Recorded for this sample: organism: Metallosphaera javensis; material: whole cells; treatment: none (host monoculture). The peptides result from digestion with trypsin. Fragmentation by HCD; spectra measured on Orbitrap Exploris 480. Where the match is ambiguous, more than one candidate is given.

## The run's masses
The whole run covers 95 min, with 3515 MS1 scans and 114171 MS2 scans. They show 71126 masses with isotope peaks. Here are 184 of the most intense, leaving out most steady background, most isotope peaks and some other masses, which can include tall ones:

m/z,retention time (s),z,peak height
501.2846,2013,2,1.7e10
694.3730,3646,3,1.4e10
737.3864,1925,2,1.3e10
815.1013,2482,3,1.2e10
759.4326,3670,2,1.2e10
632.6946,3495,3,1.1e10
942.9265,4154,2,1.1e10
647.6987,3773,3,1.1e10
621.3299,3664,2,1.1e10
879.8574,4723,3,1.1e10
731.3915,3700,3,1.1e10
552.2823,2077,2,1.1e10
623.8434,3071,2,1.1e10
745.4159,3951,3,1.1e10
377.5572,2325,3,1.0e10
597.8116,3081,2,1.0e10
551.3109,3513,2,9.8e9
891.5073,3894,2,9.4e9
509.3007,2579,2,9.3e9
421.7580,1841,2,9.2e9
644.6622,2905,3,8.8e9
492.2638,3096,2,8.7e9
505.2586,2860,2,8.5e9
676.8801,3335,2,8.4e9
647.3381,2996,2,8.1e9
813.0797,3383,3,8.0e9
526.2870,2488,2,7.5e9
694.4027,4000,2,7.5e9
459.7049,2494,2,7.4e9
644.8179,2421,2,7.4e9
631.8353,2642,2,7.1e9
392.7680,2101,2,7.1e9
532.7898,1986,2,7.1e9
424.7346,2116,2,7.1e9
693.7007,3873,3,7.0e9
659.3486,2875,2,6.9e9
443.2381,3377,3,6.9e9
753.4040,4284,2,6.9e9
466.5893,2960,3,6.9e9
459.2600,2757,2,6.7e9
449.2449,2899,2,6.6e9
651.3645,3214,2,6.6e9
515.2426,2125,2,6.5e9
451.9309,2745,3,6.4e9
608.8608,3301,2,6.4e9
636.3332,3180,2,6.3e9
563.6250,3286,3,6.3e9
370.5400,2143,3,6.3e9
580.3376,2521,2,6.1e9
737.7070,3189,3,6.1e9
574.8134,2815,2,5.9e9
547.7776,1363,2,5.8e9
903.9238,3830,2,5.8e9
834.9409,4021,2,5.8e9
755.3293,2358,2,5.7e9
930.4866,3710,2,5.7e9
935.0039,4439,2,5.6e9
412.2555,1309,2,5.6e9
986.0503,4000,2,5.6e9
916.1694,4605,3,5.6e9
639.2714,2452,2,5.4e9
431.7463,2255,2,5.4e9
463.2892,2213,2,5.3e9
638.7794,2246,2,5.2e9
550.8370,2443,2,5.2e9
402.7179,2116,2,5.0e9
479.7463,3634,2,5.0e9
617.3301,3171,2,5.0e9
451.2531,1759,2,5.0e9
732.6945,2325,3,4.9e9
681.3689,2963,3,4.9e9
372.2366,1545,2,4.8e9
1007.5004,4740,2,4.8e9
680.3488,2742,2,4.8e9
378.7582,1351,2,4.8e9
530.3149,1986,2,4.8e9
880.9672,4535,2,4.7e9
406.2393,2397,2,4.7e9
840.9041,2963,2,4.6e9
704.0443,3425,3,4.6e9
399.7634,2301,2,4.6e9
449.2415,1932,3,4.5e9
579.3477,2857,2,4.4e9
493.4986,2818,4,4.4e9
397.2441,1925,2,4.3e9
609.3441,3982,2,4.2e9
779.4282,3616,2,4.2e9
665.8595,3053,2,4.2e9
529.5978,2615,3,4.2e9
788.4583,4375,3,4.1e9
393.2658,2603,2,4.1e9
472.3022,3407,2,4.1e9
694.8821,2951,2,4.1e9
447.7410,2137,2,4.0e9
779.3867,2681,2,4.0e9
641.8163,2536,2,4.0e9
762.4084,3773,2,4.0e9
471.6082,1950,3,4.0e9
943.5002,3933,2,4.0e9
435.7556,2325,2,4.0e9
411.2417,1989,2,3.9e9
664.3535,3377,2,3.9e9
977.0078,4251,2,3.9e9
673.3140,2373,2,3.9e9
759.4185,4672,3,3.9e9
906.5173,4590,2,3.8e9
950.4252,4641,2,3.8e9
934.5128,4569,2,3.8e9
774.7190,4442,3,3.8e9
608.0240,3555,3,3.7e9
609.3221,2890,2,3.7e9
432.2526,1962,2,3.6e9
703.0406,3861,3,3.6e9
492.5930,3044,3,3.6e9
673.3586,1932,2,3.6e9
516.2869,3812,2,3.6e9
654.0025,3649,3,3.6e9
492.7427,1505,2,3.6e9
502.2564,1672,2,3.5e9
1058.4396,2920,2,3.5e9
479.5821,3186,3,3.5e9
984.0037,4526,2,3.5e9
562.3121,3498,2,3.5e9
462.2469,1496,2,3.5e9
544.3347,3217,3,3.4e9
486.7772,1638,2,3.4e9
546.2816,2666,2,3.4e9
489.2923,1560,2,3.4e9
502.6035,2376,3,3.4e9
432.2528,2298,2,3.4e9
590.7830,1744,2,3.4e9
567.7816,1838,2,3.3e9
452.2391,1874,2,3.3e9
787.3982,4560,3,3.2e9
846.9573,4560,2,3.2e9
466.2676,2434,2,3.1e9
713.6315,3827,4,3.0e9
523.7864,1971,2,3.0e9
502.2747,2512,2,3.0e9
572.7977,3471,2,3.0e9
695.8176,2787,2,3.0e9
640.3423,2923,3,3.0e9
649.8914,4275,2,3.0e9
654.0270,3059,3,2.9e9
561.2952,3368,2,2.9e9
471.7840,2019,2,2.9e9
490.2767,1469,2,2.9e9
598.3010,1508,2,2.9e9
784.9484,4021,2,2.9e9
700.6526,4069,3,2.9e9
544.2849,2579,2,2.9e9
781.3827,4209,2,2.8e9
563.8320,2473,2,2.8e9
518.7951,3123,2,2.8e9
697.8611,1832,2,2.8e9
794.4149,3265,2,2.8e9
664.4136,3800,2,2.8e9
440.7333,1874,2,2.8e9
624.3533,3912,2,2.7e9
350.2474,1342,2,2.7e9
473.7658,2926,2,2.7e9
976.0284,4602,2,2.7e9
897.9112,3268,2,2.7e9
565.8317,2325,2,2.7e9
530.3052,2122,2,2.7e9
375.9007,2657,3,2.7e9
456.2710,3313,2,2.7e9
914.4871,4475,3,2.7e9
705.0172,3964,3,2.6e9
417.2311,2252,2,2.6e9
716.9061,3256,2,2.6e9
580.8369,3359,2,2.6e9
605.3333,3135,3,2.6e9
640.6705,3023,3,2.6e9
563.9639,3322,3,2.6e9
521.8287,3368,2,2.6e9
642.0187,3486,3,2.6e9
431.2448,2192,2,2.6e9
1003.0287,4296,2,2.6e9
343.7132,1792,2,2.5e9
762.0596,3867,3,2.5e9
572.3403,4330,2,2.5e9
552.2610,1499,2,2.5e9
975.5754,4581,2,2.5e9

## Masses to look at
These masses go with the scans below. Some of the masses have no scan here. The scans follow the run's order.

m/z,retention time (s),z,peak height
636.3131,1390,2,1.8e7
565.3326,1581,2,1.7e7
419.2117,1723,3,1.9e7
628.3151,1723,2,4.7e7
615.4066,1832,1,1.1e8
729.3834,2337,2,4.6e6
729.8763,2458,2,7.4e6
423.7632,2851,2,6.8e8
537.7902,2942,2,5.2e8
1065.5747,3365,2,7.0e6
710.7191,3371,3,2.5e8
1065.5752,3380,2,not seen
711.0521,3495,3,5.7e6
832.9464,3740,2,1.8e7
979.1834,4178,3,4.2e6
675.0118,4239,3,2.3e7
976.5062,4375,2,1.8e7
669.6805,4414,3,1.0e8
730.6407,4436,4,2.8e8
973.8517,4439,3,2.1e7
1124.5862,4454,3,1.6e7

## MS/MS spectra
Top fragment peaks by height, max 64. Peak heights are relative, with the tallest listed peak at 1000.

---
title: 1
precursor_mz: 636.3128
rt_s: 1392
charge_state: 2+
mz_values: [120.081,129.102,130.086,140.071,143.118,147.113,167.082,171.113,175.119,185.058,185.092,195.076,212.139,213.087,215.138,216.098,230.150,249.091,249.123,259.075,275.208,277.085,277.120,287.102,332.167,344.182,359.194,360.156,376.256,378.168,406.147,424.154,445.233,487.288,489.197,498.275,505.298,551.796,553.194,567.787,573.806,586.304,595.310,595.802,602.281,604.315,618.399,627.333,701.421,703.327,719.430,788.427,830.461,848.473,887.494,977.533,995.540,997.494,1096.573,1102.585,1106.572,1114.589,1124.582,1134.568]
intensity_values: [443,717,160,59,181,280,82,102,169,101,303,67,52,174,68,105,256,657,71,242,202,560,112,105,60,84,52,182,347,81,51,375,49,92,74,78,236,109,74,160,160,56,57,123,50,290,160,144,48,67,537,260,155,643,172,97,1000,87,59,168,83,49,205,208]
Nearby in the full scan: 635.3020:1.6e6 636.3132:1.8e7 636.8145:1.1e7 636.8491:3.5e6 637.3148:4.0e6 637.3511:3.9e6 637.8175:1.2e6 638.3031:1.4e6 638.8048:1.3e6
Peak labels: 147.113 (y1); 275.208 (y2); 376.256 (y3); 505.298 (y4); 719.430 (y6); 848.473 (y7); 995.540 (y8); 498.275 (y8++); 1124.582 (y9); 277.085 (b2); 424.154 (b3); 553.194 (b4); 129.102 (y1-H2O); 130.086 (y1-NH3); 487.288 (y4-H2O); 701.421 (y6-H2O); 830.461 (y7-H2O); 977.533 (y8-H2O); 1106.572 (y9-H2O); 213.087 (b2-CH4SO); 259.075 (b2-H2O); 360.156 (b3-CH4SO); 406.147 (b3-H2O); 489.197 (b4-CH4SO); 703.327 (b6-CH4SO); 249.091 (a2); 604.315 (precursor-CH4SO++); 212.139 (int(TK-H2O)); 215.138 (int(TI)); 230.150 (int(TK)); 249.123 (int(EF-CO)); 277.120 (int(EF)); 344.182 (int(ETI)); 359.194 (int(ETK)); 378.168 (int(FET)); 445.233 (int(TIET)); 120.081 (immonium F)
Likeliest peptide: M(ox)EFETIETKK (confidence 99%)

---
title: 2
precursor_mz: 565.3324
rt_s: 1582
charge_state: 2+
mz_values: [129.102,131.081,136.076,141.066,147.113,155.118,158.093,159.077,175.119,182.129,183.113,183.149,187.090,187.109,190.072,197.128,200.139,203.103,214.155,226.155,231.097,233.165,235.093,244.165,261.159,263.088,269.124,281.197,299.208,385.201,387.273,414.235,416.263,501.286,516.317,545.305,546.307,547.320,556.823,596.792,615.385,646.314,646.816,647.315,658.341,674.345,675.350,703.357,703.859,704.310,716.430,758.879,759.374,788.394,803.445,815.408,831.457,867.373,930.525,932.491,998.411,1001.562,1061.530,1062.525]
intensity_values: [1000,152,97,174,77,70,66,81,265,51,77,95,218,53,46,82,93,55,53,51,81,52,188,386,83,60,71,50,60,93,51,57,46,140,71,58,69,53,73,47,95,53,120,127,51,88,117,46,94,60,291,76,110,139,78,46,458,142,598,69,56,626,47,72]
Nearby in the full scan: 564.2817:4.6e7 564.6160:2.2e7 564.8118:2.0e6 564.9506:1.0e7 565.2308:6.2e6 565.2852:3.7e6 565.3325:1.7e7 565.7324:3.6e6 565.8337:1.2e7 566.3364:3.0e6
Peak labels: 175.119 (y1); 387.273 (y3); 516.317 (y4); 615.385 (y5); 716.430 (y6); 831.457 (y7); 930.525 (y8); 1001.562 (y9); 501.286 (y9++); 200.139 (b2); 299.208 (b3); 414.235 (b4); 158.093 (y1-NH3); 182.129 (b2-H2O); 183.113 (b2-NH3); 281.197 (b3-H2O); 556.823 (precursor-NH3++)
Likeliest peptide: KAVDTVEIVR (confidence 99%)

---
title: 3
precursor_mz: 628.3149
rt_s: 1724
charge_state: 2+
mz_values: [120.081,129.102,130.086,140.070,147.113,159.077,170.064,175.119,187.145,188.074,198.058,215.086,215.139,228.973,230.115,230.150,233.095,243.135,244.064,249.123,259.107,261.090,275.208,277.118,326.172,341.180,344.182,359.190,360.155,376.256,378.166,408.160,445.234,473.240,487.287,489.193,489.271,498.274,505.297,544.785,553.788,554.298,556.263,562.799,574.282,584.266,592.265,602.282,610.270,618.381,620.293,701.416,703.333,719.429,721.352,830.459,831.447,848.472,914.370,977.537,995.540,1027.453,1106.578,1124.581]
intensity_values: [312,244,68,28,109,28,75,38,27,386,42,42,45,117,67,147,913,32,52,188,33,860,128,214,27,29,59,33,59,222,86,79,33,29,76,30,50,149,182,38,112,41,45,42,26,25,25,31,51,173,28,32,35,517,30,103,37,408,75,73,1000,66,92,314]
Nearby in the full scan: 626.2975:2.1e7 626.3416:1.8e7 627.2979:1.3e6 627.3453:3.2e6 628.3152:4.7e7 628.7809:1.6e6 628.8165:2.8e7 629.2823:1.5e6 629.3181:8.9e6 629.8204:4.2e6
Relative to scan 1, the neutral mass is about 16.00 Da lighter. The peaks in common include that scan's y2, y3, y4, y6, y7, y8, y8++ and y9. Moved by the same mass: scan 1's b2 to 261.090, b3 to 408.160.
Peak labels: 147.113 (y1); 275.208 (y2); 376.256 (y3); 505.297 (y4); 618.381 (y5); 719.429 (y6); 848.472 (y7); 995.540 (y8); 498.274 (y8++); 1124.581 (y9); 562.799 (y9++); 261.090 (b2); 408.160 (b3); 129.102 (y1-H2O); 130.086 (y1-NH3); 487.287 (y4-H2O); 701.416 (y6-H2O); 830.459 (y7-H2O); 831.447 (y7-NH3); 977.537 (y8-H2O); 489.271 (y8-H2O++); 1106.578 (y9-H2O); 553.788 (y9-H2O++); 233.095 (a2); 187.145 (int(TI-CO)); 215.139 (int(TI)); 230.150 (int(TK)); 243.135 (int(IE)); 249.123 (int(EF-CO)); 259.107 (int(EF-H2O)); 277.118 (int(EF)); 326.172 (int(ETI-H2O)); 341.180 (int(ETK-H2O)); 344.182 (int(ETI)); 359.190 (int(ETK)); 360.155 (int(FET-H2O)); 378.166 (int(FET)); 120.081 (immonium F)
Likeliest peptide: MEFETIETKK (confidence 99%)

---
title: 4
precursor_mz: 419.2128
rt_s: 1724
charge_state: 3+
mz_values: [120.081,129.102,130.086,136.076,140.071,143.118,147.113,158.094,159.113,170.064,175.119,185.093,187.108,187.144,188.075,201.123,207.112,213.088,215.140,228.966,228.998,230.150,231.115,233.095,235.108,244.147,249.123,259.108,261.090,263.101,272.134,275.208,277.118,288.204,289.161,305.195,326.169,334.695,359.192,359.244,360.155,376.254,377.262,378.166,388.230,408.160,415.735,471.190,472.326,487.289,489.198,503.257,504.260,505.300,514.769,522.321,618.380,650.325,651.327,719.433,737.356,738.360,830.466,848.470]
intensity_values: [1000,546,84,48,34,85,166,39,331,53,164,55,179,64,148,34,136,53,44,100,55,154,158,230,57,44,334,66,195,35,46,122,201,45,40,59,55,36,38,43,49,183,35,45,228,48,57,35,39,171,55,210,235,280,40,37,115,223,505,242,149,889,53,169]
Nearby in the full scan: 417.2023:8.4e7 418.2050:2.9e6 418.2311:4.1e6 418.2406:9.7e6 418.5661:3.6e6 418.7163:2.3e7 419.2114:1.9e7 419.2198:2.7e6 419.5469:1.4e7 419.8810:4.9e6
Same neutral mass as scan 3, in a different charge state and at about the same time. The peaks in common include scan 3's b3, y1, y2, y3, y4, y5, y6 and y7.
Peak labels: 147.113 (y1); 275.208 (y2); 376.254 (y3); 505.300 (y4); 618.380 (y5); 719.433 (y6); 848.470 (y7); 261.090 (b2); 408.160 (b3); 129.102 (y1-H2O); 130.086 (y1-NH3); 487.289 (y4-H2O); 244.147 (y4-H2O++); 830.466 (y7-H2O); 415.735 (y7-H2O++); 233.095 (a2); 359.192 (int(ETK)); 360.155 (int(FET-H2O)); 378.166 (int(FET)); 120.081 (immonium F)
Likeliest peptide: MEFETIETKK (confidence 99%)

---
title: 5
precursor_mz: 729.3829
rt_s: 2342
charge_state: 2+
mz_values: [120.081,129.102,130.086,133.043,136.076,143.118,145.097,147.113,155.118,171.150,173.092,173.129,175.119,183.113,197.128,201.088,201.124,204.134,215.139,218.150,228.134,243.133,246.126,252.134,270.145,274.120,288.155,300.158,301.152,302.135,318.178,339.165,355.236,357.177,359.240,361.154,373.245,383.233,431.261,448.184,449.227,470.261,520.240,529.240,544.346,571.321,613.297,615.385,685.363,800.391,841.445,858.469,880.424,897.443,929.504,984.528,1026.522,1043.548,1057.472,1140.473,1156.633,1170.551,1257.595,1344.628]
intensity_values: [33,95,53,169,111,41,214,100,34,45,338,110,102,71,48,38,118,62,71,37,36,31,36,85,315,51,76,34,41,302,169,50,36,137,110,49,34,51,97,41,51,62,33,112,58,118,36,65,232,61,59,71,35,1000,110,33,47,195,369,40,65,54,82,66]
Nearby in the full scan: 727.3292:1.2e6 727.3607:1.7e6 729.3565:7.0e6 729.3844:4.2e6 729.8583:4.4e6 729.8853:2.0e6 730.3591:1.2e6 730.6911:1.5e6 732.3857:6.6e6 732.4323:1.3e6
Peak labels: 147.113 (y1); 204.134 (y2); 318.178 (y3); 431.261 (y4); 544.346 (y5); 615.385 (y6); 858.469 (y8); 929.504 (y9); 1043.548 (y10); 1156.633 (y11); 173.092 (b2); 302.135 (b3); 129.102 (y1-H2O); 130.086 (y1-NH3); 301.152 (y3-NH3); 841.445 (y8-NH3); 1026.522 (y10-NH3); 145.097 (a2); 300.158 (int(DAL)); 339.165 (int(EIN-H2O)); 357.177 (int(EIN))
Likeliest peptide: TAEINAQDALINGK (confidence 99%)

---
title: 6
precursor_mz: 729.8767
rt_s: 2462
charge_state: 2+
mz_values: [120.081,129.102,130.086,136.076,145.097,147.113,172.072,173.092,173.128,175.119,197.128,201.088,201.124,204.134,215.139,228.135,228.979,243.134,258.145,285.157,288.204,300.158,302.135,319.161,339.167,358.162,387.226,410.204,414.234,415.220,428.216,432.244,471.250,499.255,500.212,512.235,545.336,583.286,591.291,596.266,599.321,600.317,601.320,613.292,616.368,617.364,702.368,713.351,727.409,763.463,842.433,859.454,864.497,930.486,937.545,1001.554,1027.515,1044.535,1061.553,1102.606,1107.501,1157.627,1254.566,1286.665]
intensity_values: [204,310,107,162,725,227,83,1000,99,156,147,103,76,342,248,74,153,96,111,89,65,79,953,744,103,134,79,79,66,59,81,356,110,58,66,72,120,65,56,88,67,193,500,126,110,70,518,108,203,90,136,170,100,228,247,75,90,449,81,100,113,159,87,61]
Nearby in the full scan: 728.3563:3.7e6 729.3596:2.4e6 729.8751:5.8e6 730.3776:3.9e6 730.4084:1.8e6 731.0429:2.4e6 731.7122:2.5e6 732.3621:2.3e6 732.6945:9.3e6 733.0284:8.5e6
Relative to scan 5, the neutral mass is about 0.99 Da heavier. Shared peaks include that scan's b2, b3, y1 and y2. Shifted by that mass: scan 5's y3 to 319.161, y4 to 432.244, y5 to 545.336, y6 to 616.368, y8 to 859.454.
Peak labels: 147.113 (y1); 204.134 (y2); 319.161 (y3); 432.244 (y4); 545.336 (y5); 616.368 (y6); 859.454 (y8); 930.486 (y9); 1044.535 (y10); 1157.627 (y11); 1286.665 (y12); 173.092 (b2); 302.135 (b3); 415.220 (b4); 1027.515 (b10); 129.102 (y1-H2O); 130.086 (y1-NH3); 414.234 (y4-H2O); 842.433 (y8-NH3); 512.235 (b5-NH3); 145.097 (a2); 387.226 (a4); 201.088 (int(AE)); 215.139 (int(EI-CO)); 228.135 (int(IN)); 243.134 (int(EI)); 300.158 (int(DAL)); 428.216 (int(AEIN))
Likeliest peptide: TAEINAQDALIN(deam)GK (confidence 99%)

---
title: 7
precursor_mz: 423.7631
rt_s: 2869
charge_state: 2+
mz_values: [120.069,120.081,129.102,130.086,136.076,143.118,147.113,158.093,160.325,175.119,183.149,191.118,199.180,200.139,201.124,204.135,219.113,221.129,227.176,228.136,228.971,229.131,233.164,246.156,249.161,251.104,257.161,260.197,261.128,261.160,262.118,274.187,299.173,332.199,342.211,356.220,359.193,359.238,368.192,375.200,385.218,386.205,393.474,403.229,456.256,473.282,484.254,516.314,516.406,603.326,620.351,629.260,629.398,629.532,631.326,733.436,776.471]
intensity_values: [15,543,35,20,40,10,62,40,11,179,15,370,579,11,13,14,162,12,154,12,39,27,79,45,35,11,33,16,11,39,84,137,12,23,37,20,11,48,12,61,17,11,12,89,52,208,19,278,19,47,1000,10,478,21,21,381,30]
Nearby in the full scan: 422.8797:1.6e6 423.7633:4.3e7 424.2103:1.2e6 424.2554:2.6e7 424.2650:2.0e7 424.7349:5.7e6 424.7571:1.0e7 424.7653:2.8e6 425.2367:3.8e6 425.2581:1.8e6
Peak labels: 175.119 (y1); 246.156 (y2); 359.238 (y3); 473.282 (y4); 620.351 (y5); 733.436 (y6); 227.176 (b2); 158.093 (y1-NH3); 229.131 (y2-NH3); 342.211 (y3-NH3); 456.256 (y4-NH3); 603.326 (y5-NH3); 199.180 (a2); 200.139 (int(NL-CO)); 228.136 (int(NL)); 233.164 (int(LF-CO)); 261.160 (int(LF)); 262.118 (int(FN)); 299.173 (int(NLA)); 375.200 (int(LFN)); 120.081 (immonium F)
Likeliest peptide: ILFNLAR (confidence 90%); LLFNLAR (confidence 5%)
The I/L forms fit the peaks equally well.

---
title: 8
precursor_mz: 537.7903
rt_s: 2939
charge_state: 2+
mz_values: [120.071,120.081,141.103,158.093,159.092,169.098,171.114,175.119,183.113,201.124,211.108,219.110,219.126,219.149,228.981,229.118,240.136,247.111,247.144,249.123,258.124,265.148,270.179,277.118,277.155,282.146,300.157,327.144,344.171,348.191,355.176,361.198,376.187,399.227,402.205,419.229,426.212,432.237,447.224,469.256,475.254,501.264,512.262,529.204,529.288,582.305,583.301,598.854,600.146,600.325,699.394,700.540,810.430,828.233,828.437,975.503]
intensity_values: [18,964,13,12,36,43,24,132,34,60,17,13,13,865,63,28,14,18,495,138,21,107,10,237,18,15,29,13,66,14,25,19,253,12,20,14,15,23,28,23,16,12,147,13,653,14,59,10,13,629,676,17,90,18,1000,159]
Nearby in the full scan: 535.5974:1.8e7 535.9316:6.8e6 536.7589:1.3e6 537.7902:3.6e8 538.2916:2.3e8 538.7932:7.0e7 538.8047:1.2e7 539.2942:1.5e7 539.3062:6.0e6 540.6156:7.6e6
Peak labels: 175.119 (y1); 361.198 (y2); 432.237 (y3); 529.288 (y4); 265.148 (y4++); 600.325 (y5); 699.394 (y6); 828.437 (y7); 975.503 (y8); 247.144 (b2); 376.187 (b3); 475.254 (b4); 158.093 (y1-NH3); 344.171 (y2-NH3); 512.262 (y4-NH3); 583.301 (y5-NH3); 810.430 (y7-H2O); 219.149 (a2); 348.191 (a3); 141.103 (int(AP-CO)); 169.098 (int(AP)); 171.114 (int(VA)); 201.124 (int(EV-CO)); 211.108 (int(EV-H2O)); 229.118 (int(EV)); 240.136 (int(APA)); 249.123 (int(FE-CO)); 258.124 (int(AW)); 277.118 (int(FE)); 282.146 (int(EVA-H2O)); 300.157 (int(EVA)); 355.176 (int(PAW)); 426.212 (int(APAW)); 447.224 (int(FEVA)); 120.081 (immonium F); 159.092 (immonium W)
Likeliest peptide: VFEVAPAWR (confidence 99%)

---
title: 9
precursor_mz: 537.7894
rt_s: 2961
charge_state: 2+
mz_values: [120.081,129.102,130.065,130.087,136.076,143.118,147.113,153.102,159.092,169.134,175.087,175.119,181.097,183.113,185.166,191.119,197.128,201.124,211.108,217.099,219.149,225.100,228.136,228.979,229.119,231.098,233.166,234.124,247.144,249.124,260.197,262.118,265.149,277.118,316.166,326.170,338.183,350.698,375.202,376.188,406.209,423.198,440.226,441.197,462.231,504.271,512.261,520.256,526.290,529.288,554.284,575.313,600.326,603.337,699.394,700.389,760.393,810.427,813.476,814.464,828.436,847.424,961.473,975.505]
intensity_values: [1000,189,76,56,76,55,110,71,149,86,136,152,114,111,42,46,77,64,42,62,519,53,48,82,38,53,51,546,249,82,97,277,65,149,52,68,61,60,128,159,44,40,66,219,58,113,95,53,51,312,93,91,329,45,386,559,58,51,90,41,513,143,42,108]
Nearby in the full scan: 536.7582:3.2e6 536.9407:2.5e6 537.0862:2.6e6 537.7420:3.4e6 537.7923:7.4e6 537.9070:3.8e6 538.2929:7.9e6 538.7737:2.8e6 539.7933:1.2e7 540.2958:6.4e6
Same precursor as scan 8 and at about the same time. The peaks in common include that scan's b3, y1, y4, y4++, y5, y6, y7 and y8.
Peak labels: 175.119 (y1); 529.288 (y4); 265.149 (y4++); 600.326 (y5); 699.394 (y6); 828.436 (y7); 975.505 (y8); 247.144 (b2); 376.188 (b3); 512.261 (y4-NH3); 810.427 (y7-H2O); 406.209 (y7-NH3++); 219.149 (a2); 201.124 (int(EV-CO)); 211.108 (int(EV-H2O)); 229.119 (int(EV)); 249.124 (int(FE-CO)); 277.118 (int(FE)); 120.081 (immonium F); 159.092 (immonium W)
Likeliest peptide: VFEVAPAWR (confidence 99%)

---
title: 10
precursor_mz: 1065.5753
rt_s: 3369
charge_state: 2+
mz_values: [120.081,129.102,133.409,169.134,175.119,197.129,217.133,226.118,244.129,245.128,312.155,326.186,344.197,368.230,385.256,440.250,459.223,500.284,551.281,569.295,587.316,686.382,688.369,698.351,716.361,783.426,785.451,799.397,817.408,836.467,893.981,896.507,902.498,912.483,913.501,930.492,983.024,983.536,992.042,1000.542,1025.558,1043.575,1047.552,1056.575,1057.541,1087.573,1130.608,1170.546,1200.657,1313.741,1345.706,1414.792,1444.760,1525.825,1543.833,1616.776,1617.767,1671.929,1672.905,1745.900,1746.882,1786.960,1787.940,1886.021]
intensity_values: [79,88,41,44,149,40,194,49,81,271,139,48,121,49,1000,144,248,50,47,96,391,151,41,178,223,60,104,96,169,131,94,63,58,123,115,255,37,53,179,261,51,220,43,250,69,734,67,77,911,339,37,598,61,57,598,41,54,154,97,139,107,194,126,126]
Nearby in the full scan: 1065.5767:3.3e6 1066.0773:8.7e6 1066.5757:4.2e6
Peak labels: 175.119 (y1); 385.256 (y3); 500.284 (y4); 686.382 (y6); 785.451 (y7); 913.501 (y8); 1000.542 (y9); 1087.573 (y10); 1200.657 (y11); 1313.741 (y12); 1414.792 (y13); 1671.929 (y15); 836.467 (y15++); 1786.960 (y16); 893.981 (y16++); 1886.021 (y17); 992.042 (y18++); 245.128 (b2); 344.197 (b3); 459.223 (b4); 587.316 (b5); 716.361 (b6); 817.408 (b7); 930.492 (b8); 1043.575 (b9); 1130.608 (b10); 1345.706 (b12); 1444.760 (b13); 1543.833 (b14); 1745.900 (b16); 368.230 (y3-NH3); 983.536 (y18-NH3++); 326.186 (b3-H2O); 698.351 (b6-H2O); 799.397 (b7-H2O); 912.483 (b8-H2O); 1025.558 (b9-H2O); 1525.825 (b14-H2O); 217.133 (a2); 688.369 (a6); 902.498 (a8); 1056.575 (precursor-H2O++); 169.134 (int(PV-CO)); 197.129 (int(PV)); 244.129 (int(DK)); 312.155 (int(PVD)); 440.250 (int(PVDK)); 569.295 (int(PVDKE)); 120.081 (immonium F)
Likeliest peptide: FPVDKETILSSQVVSDPLR (confidence 99%)

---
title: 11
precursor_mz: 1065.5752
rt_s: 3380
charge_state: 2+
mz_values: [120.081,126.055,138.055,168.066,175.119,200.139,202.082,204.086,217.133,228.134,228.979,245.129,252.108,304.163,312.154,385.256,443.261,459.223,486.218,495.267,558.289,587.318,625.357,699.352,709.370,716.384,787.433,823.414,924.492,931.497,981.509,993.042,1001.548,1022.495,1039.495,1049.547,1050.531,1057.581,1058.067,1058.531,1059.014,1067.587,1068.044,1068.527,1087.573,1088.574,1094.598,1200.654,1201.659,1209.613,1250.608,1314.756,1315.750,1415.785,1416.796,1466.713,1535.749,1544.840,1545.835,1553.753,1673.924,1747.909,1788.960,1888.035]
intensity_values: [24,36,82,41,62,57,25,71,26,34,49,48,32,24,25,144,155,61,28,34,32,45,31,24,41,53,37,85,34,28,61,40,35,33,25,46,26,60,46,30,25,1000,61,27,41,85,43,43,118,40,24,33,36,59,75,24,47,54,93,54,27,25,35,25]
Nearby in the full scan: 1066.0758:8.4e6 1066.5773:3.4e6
Same precursor as scan 10 and at about the same time. Shared peaks include scan 10's b2, b4, b5, y1, y3, y10 and y11.
Peak labels: 175.119 (y1); 385.256 (y3); 1087.573 (y10); 1200.654 (y11); 245.129 (b2); 459.223 (b4); 587.318 (b5); 217.133 (a2); 120.081 (immonium F)
Likeliest peptide: FPVDKETILSSQVVSDPLR (confidence 90%)

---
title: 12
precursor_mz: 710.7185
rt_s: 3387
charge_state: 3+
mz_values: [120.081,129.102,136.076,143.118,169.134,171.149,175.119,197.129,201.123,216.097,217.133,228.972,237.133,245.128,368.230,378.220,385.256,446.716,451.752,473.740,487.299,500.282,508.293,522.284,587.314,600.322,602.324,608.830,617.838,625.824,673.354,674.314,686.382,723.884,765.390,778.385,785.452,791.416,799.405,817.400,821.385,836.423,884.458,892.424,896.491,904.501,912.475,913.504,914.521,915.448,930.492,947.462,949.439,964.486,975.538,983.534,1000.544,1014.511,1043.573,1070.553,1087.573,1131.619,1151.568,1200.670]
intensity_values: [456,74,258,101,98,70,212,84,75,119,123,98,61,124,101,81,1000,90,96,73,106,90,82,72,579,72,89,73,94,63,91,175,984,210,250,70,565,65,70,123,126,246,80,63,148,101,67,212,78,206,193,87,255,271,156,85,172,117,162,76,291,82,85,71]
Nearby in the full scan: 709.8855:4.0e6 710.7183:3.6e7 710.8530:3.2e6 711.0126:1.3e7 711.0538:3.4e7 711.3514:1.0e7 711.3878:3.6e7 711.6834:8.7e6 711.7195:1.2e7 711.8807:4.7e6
The same neutral mass as scan 11, in a different charge state and at about the same time. The peaks in common include that scan's b2, b5, y1, y3, y10 and y11.
Peak labels: 175.119 (y1); 385.256 (y3); 500.282 (y4); 686.382 (y6); 785.452 (y7); 913.504 (y8); 1000.544 (y9); 1087.573 (y10); 1200.670 (y11); 245.128 (b2); 587.314 (b5); 817.400 (b7); 930.492 (b8); 1043.573 (b9); 673.354 (b12++); 368.230 (y3-NH3); 896.491 (y8-NH3); 1070.553 (y10-NH3); 799.405 (b7-H2O); 912.475 (b8-H2O); 600.322 (b11-H2O++); 217.133 (a2); 169.134 (int(PV-CO)); 197.129 (int(PV)); 201.123 (int(LS)); 216.097 (int(SQ)); 120.081 (immonium F)
Likeliest peptide: FPVDKETILSSQVVSDPLR (confidence 99%)

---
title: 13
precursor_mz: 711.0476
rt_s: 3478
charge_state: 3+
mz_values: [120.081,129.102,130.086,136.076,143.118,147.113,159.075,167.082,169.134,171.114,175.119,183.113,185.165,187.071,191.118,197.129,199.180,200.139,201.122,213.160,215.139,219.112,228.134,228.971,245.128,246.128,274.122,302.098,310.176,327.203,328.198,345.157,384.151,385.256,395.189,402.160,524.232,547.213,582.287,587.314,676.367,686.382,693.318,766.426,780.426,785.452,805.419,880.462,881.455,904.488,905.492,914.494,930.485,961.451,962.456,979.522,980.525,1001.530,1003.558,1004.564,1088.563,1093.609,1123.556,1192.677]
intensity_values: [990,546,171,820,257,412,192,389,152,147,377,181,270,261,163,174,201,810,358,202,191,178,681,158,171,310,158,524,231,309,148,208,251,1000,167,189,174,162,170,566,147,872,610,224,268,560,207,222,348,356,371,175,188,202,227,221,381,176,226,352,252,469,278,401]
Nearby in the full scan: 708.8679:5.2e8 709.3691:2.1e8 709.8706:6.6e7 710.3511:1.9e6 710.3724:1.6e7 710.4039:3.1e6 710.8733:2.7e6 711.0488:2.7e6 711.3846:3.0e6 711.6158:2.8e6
Compared with scan 10, this peptide measures about 0.98 Da heavier. Shared peaks include scan 10's b2, b5, b8, y1, y3, y6 and y7. Moved by the same mass: scan 10's y8 to 914.494, y9 to 1001.530, y10 to 1088.563.
Peak labels: 175.119 (y1); 385.256 (y3); 686.382 (y6); 785.452 (y7); 914.494 (y8); 1001.530 (y9); 1088.563 (y10); 245.128 (b2); 587.314 (b5); 930.485 (b8); 120.081 (immonium F)
Likeliest peptide: FPVDKETILSSQ(deam)VVSDPLR (confidence 99%)

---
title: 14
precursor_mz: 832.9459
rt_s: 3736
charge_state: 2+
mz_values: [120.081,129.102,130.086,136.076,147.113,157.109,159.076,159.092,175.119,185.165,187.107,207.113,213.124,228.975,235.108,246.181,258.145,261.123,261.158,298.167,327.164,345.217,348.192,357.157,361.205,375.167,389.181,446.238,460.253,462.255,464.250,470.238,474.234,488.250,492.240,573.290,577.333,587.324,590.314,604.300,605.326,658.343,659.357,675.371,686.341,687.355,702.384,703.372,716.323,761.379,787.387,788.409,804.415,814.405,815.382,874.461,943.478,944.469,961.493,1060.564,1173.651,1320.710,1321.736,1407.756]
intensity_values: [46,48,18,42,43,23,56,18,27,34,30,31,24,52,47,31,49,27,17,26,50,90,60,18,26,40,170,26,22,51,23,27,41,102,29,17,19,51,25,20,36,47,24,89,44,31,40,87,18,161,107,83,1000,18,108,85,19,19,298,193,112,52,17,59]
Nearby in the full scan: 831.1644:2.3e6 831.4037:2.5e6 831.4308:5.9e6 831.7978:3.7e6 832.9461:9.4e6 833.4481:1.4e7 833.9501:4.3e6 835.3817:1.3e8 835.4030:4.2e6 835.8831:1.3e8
Peak labels: 147.113 (y1); 246.181 (y2); 361.205 (y3); 462.255 (y4); 590.314 (y5); 761.379 (y7); 874.461 (y8); 961.493 (y9); 1060.564 (y10); 1173.651 (y11); 587.324 (y11++); 1320.710 (y12); 1407.756 (y13); 159.076 (b2); 258.145 (b3); 492.240 (b5); 605.326 (b6); 129.102 (y1-H2O); 130.086 (y1-NH3); 573.290 (y5-NH3); 686.341 (y6-H2O); 943.478 (y9-H2O); 944.469 (y9-NH3); 327.164 (b4-H2O); 474.234 (b5-H2O); 464.250 (a5); 577.333 (a6); 348.192 (int(SFL)); 120.081 (immonium F)
Likeliest peptide: TGVSFLVSLGNQTDVK (confidence 99%)

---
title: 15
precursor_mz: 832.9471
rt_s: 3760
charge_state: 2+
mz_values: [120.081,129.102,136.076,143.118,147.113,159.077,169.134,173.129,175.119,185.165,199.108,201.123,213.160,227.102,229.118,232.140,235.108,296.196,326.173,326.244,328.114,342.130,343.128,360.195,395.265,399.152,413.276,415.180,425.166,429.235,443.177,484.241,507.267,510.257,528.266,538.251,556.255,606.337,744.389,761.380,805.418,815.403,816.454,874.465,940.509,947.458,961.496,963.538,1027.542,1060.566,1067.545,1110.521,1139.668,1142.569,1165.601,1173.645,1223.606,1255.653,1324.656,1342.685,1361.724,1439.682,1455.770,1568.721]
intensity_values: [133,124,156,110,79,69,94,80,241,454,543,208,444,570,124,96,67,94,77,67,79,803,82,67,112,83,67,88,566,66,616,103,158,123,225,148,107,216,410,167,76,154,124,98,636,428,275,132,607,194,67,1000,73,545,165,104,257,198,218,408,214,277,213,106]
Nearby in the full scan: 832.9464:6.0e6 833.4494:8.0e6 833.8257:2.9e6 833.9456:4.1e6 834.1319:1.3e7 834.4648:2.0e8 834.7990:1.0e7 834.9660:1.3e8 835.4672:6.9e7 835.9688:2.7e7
Same precursor as scan 14 and at about the same time. The peaks in common include that scan's b2, y1, y7, y8, y9, y10 and y11.
Peak labels: 147.113 (y1); 761.380 (y7); 874.465 (y8); 961.496 (y9); 1060.566 (y10); 1173.645 (y11); 159.077 (b2); 129.102 (y1-H2O); 120.081 (immonium F)
Likeliest peptide: TGVSFLVSLGNQTDVK (confidence 90%)

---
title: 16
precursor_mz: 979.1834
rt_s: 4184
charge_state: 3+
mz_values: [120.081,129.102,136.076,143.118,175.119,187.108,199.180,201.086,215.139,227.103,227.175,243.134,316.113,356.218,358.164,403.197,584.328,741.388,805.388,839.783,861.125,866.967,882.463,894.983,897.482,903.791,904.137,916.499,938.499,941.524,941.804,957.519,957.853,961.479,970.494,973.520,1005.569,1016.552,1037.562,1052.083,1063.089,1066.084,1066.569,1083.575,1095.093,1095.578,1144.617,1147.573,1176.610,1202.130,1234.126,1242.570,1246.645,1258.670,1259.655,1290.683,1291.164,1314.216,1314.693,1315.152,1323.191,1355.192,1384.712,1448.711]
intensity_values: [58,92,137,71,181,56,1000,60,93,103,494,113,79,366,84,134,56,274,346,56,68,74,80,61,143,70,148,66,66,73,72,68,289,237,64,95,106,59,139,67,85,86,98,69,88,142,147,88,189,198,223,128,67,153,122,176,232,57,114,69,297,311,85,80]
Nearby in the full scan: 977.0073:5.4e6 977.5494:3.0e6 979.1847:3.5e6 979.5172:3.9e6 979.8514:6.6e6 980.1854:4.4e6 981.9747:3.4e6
Peak labels: 175.119 (y1); 805.388 (y7); 403.197 (y7++); 961.479 (y9); 1147.573 (y11); 1448.711 (y14); 866.967 (y16++); 916.499 (y17++); 1037.562 (y19++); 1095.093 (y20++); 1176.610 (y21++); 1234.126 (y22++); 1290.683 (y23++); 1355.192 (y24++); 903.791 (y24+++); 227.175 (b2); 356.218 (b3); 584.328 (b5); 894.983 (b15++); 938.499 (b16++); 1016.552 (b18++); 1066.084 (b19++); 741.388 (y7-CH4SO); 897.482 (y9-CH4SO); 1083.575 (y11-CH4SO); 1384.712 (y14-CH4SO); 1005.569 (y19-CH4SO++); 1144.617 (y21-CH4SO++); 1202.130 (y22-CH4SO++); 1258.670 (y23-CH4SO++); 1323.191 (y24-CH4SO++); 199.180 (a2); 957.853 (precursor-CH4SO+++); 973.520 (precursor-NH3+++); 187.108 (int(SV)); 201.086 (int(AE)); 215.139 (int(IE-CO)); 243.134 (int(IE)); 358.164 (int(ELD)); 136.076 (immonium Y)
Likeliest peptide: LIELDYDEIVK(me)K(me)TAESVGVPM(ox)SVAER (confidence 80%)

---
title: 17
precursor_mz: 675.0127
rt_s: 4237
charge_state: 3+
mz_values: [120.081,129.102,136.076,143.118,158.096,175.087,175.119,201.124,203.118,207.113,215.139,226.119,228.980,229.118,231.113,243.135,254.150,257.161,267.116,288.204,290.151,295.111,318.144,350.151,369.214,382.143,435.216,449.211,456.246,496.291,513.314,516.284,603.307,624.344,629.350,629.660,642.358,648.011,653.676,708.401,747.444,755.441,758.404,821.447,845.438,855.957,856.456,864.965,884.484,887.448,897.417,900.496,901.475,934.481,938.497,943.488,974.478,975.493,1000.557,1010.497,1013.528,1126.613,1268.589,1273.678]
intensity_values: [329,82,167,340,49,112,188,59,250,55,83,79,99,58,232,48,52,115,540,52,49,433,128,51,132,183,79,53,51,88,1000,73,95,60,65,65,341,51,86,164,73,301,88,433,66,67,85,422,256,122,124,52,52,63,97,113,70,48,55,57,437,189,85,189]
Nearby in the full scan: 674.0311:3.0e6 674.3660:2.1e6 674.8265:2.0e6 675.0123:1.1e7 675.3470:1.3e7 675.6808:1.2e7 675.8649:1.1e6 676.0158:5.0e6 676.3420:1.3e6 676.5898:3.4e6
Peak labels: 175.119 (y1); 288.204 (y2); 513.314 (y4); 257.161 (y4++); 642.358 (y5); 755.441 (y6); 884.484 (y7); 1013.528 (y8); 1126.613 (y9); 1273.678 (y10); 708.401 (y11++); 821.447 (y13++); 864.965 (y14++); 938.497 (y15++); 295.111 (b2); 382.143 (b3); 897.417 (b7); 449.211 (b7++); 1010.497 (b8); 1268.589 (b10); 496.291 (y4-NH3); 624.344 (y5-H2O); 855.957 (y14-H2O++); 856.456 (y14-NH3++); 231.113 (b2-CH4SO); 318.144 (b3-CH4SO); 267.116 (a2); 653.676 (precursor-CH4SO+++); 215.139 (int(IE-CO)); 226.119 (int(PQ)); 243.135 (int(IE)); 369.214 (int(PEK(me))); 456.246 (int(SPEK(me))); 516.284 (int(PEK(me)F)); 758.404 (int(PEK(me)FIE)); 120.081 (immonium F)
Likeliest peptide: M(ox)FSPEK(me)FIEEIEPQIR (confidence 85%)

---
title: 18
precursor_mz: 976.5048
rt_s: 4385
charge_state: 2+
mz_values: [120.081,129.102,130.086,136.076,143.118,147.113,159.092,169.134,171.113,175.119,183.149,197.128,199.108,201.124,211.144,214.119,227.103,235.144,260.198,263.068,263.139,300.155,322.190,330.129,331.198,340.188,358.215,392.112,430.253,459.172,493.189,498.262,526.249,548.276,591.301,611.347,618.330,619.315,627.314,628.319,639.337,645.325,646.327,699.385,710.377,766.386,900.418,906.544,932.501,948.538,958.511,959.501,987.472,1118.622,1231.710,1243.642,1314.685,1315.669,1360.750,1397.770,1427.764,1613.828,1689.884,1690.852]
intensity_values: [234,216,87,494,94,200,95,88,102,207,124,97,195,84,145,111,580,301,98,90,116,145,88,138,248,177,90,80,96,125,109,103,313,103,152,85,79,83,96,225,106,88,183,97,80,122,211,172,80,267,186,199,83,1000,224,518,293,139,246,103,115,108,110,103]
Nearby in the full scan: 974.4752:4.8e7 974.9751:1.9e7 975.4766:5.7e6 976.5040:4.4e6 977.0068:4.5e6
Peak labels: 147.113 (y1); 260.198 (y2); 591.301 (y5); 932.501 (y8); 1243.642 (y11); 1314.685 (y12); 1427.764 (y13); 227.103 (b2); 340.188 (b3); 129.102 (y1-H2O); 130.086 (y1-NH3); 199.108 (a2); 300.155 (int(EIG))
Likeliest peptide: PEIGQIAPDVELVDTDLK (confidence 90%)

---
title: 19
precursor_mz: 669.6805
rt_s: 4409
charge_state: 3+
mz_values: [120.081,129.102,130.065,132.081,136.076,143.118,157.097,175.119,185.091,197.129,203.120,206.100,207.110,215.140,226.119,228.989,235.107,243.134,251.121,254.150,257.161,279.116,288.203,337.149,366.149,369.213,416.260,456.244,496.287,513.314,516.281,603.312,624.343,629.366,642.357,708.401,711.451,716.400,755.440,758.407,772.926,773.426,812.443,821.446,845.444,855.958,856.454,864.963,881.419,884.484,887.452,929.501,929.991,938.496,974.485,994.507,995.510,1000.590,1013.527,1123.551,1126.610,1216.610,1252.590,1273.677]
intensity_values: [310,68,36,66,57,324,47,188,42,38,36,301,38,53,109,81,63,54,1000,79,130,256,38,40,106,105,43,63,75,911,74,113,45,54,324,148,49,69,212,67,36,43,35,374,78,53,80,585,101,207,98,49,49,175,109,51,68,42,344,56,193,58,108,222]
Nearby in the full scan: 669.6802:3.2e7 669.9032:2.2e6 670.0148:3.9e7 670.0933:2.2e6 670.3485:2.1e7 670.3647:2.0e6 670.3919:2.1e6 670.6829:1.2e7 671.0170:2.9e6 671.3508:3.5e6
Against scan 17, this peptide measures about 16.00 Da lighter. Shared peaks include that scan's y7, y8, y9, y10, y11++, y13++, y14++ and y15++. Shifted by that mass: that scan's b2 to 279.116, b3 to 366.149, b7 to 881.419, b8 to 994.507, b10 to 1252.590.
Peak labels: 175.119 (y1); 288.203 (y2); 416.260 (y3); 513.314 (y4); 257.161 (y4++); 642.357 (y5); 755.440 (y6); 884.484 (y7); 1013.527 (y8); 1126.610 (y9); 1273.677 (y10); 708.401 (y11++); 772.926 (y12++); 821.446 (y13++); 864.963 (y14++); 938.496 (y15++); 279.116 (b2); 366.149 (b3); 881.419 (b7); 994.507 (b8); 1123.551 (b9); 1252.590 (b10); 496.287 (y4-NH3); 624.343 (y5-H2O); 995.510 (y8-H2O); 812.443 (y13-H2O++); 855.958 (y14-H2O++); 856.454 (y14-NH3++); 929.991 (y15-NH3++); 251.121 (a2); 157.097 (int(SP-CO)); 185.091 (int(SP)); 215.140 (int(IE-CO)); 226.119 (int(PQ)); 235.107 (int(FS)); 243.134 (int(IE)); 369.213 (int(PEK(me))); 456.244 (int(SPEK(me))); 516.281 (int(PEK(me)F)); 629.366 (int(PEK(me)FI)); 758.407 (int(PEK(me)FIE)); 120.081 (immonium F); 773.426 (y12++ isotope)
Likeliest peptide: MFSPEK(me)FIEEIEPQIR (confidence 85%)

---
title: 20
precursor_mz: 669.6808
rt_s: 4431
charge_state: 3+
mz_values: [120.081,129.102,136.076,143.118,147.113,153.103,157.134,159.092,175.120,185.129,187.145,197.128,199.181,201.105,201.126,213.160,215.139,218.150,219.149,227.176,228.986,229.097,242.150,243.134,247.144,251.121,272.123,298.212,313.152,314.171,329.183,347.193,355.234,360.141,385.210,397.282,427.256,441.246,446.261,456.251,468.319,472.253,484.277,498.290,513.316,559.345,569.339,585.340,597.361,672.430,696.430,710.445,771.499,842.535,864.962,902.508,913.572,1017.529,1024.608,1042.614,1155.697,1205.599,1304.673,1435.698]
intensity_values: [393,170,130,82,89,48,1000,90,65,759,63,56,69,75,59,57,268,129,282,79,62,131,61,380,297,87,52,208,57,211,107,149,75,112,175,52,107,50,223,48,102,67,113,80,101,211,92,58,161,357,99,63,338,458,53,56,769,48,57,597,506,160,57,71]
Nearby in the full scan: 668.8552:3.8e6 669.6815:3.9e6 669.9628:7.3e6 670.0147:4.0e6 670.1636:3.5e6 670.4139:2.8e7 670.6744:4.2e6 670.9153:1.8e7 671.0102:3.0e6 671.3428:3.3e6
Peak labels: no assignments
Likeliest peptide: no confident match

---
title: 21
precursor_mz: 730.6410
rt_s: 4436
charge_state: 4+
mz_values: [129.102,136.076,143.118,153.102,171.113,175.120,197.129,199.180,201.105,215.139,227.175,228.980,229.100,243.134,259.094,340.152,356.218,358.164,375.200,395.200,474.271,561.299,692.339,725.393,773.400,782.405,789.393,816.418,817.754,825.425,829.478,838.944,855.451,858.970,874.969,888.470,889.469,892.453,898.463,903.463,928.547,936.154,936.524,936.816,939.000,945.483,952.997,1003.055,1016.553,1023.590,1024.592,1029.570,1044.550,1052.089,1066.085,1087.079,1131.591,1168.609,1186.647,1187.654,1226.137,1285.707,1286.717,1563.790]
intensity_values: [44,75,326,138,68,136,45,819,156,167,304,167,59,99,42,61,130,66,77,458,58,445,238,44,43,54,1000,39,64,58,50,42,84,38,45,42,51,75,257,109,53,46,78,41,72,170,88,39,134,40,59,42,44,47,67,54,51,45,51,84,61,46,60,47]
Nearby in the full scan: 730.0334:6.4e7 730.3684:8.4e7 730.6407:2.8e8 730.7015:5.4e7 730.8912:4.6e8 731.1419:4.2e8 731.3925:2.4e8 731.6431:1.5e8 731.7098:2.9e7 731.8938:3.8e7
Peak labels: 175.120 (y1); 375.200 (y3); 474.271 (y4); 561.299 (y5); 692.339 (y6); 789.393 (y7); 395.200 (y7++); 888.470 (y8); 945.483 (y9); 1044.550 (y10); 1131.591 (y11); 858.970 (y16++); 1029.570 (y19++); 1087.079 (y20++); 1168.609 (y21++); 1226.137 (y22++); 817.754 (y22+++); 855.451 (y23+++); 898.463 (y24+++); 936.154 (y25+++); 227.175 (b2); 356.218 (b3); 1016.553 (b18++); 1066.085 (b19++); 199.180 (a2); 143.118 (int(VA-CO)); 171.113 (int(VA)); 197.129 (int(VP)); 201.105 (int(PM-CO)); 215.139 (int(IE-CO)); 229.100 (int(PM)); 243.134 (int(IE)); 340.152 (int(ELD-H2O)); 358.164 (int(ELD)); 136.076 (immonium Y)
Likeliest peptide: LIELDYDEIVK(me)K(me)TAESVGVPMSVAER (confidence 40%); LIELDYDEIVK(me)KTAE(me)SVGVPMSVAER (confidence 15%); LIELDYDEIVKK(me)TAE(me)SVGVPMSVAER (confidence 15%); LIELDYDE(me)IVK(me)KTAESVGVPMSVAER (confidence 5%)
Positional isomers that this scan does not fully resolve.

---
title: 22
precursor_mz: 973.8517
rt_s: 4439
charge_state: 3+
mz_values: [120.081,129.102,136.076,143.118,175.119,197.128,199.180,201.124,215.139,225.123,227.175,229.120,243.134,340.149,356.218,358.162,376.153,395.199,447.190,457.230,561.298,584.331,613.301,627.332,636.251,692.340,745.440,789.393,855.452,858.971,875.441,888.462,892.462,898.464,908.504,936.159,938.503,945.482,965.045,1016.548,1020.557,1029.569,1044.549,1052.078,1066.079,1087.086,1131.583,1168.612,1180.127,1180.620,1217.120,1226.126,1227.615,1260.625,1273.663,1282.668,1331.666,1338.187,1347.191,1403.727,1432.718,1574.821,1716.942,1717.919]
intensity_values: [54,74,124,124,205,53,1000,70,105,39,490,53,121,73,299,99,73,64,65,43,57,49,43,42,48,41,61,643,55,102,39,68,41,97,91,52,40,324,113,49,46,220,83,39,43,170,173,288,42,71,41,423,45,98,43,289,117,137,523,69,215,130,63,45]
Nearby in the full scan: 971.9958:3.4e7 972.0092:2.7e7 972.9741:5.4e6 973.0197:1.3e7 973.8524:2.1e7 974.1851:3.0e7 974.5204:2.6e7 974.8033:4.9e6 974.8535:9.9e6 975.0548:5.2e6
Peak labels: 175.119 (y1); 561.298 (y5); 692.340 (y6); 789.393 (y7); 395.199 (y7++); 888.462 (y8); 945.482 (y9); 1044.549 (y10); 1131.583 (y11); 1260.625 (y12); 1331.666 (y13); 1432.718 (y14); 1574.821 (y15); 1716.942 (y16); 858.971 (y16++); 908.504 (y17++); 965.045 (y18++); 1029.569 (y19++); 1087.086 (y20++); 1168.612 (y21++); 1226.126 (y22++); 1282.668 (y23++); 855.452 (y23+++); 1347.191 (y24++); 898.464 (y24+++); 1403.727 (y25++); 936.159 (y25+++); 227.175 (b2); 356.218 (b3); 584.331 (b5); 938.503 (b16++); 1016.548 (b18++); 1066.079 (b19++); 1180.127 (b21++); 1020.557 (y19-H2O++); 1217.120 (y22-H2O++); 1273.663 (y23-H2O++); 1338.187 (y24-H2O++); 199.180 (a2); 197.128 (int(VP)); 201.124 (int(LD-CO)); 215.139 (int(IE-CO)); 225.123 (int(IE-H2O)); 229.120 (int(LD)); 243.134 (int(IE)); 340.149 (int(ELD-H2O)); 358.162 (int(ELD)); 457.230 (int(DEIV)); 136.076 (immonium Y); 1180.620 (b21++ isotope)
Likeliest peptide: LIELDYDEIVK(me)K(me)TAESVGVPMSVAER (confidence 90%)

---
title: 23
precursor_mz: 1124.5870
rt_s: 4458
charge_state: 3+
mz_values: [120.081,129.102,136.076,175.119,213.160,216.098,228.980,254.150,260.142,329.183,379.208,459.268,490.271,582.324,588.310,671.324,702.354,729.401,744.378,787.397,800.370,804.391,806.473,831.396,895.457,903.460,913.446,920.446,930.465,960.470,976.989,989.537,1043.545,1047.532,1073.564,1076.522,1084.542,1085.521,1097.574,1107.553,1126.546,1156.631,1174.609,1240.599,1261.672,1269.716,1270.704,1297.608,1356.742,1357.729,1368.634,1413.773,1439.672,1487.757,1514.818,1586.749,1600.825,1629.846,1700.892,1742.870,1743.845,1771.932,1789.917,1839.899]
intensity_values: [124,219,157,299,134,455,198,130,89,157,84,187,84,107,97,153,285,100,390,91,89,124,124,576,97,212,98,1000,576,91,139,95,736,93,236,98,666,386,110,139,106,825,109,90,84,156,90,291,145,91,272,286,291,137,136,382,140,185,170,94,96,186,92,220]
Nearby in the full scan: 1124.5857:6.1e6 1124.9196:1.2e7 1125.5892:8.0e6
Peak labels: 175.119 (y1); 459.268 (y4); 588.310 (y5); 702.354 (y6); 831.396 (y7); 930.465 (y8); 1043.545 (y9); 1156.631 (y10); 1269.716 (y11); 1356.742 (y12); 1413.773 (y13); 1514.818 (y14); 1629.846 (y15); 1700.892 (y16); 1771.932 (y17); 490.271 (b4); 804.391 (b7); 903.460 (b8); 960.470 (b9); 1073.564 (b10); 1174.609 (b11); 1487.757 (b15); 744.378 (b15++); 1600.825 (b16); 913.446 (y8-NH3); 213.160 (int(LV)); 329.183 (int(GITG)); 120.081 (immonium F)
Likeliest peptide: DKFVNAEVGITGANAIAADTGSIILVENEGNIR (confidence 98%)

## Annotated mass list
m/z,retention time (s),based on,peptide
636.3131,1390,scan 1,M(ox)EFETIETKK
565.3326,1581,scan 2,KAVDTVEIVR
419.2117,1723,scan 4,MEFETIETKK
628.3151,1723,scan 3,MEFETIETKK
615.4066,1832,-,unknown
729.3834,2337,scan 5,TAEINAQDALINGK
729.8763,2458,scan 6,TAEINAQDALIN(deam)GK
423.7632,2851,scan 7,ILFNLAR
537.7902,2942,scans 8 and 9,VFEVAPAWR
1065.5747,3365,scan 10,FPVDKETILSSQVVSDPLR
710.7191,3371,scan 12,FPVDKETILSSQVVSDPLR
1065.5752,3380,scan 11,FPVDKETILSSQVVSDPLR
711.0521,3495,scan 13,FPVDKETILSSQ(deam)VVSDPLR
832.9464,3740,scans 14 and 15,TGVSFLVSLGNQTDVK
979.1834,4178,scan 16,LIELDYDEIVK(me)K(me)TAESVGVPM(ox)SVAER (uncertain)
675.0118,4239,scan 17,M(ox)FSPEK(me)FIEEIEPQIR
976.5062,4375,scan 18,PEIGQIAPDVELVDTDLK
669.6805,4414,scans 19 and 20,MFSPEK(me)FIEEIEPQIR
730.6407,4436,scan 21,LIELDYDEIVK(me)K(me)TAESVGVPMSVAER (only a guess)
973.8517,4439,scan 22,LIELDYDEIVK(me)K(me)TAESVGVPMSVAER
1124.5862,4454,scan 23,DKFVNAEVGITGANAIAADTGSIILVENEGNIR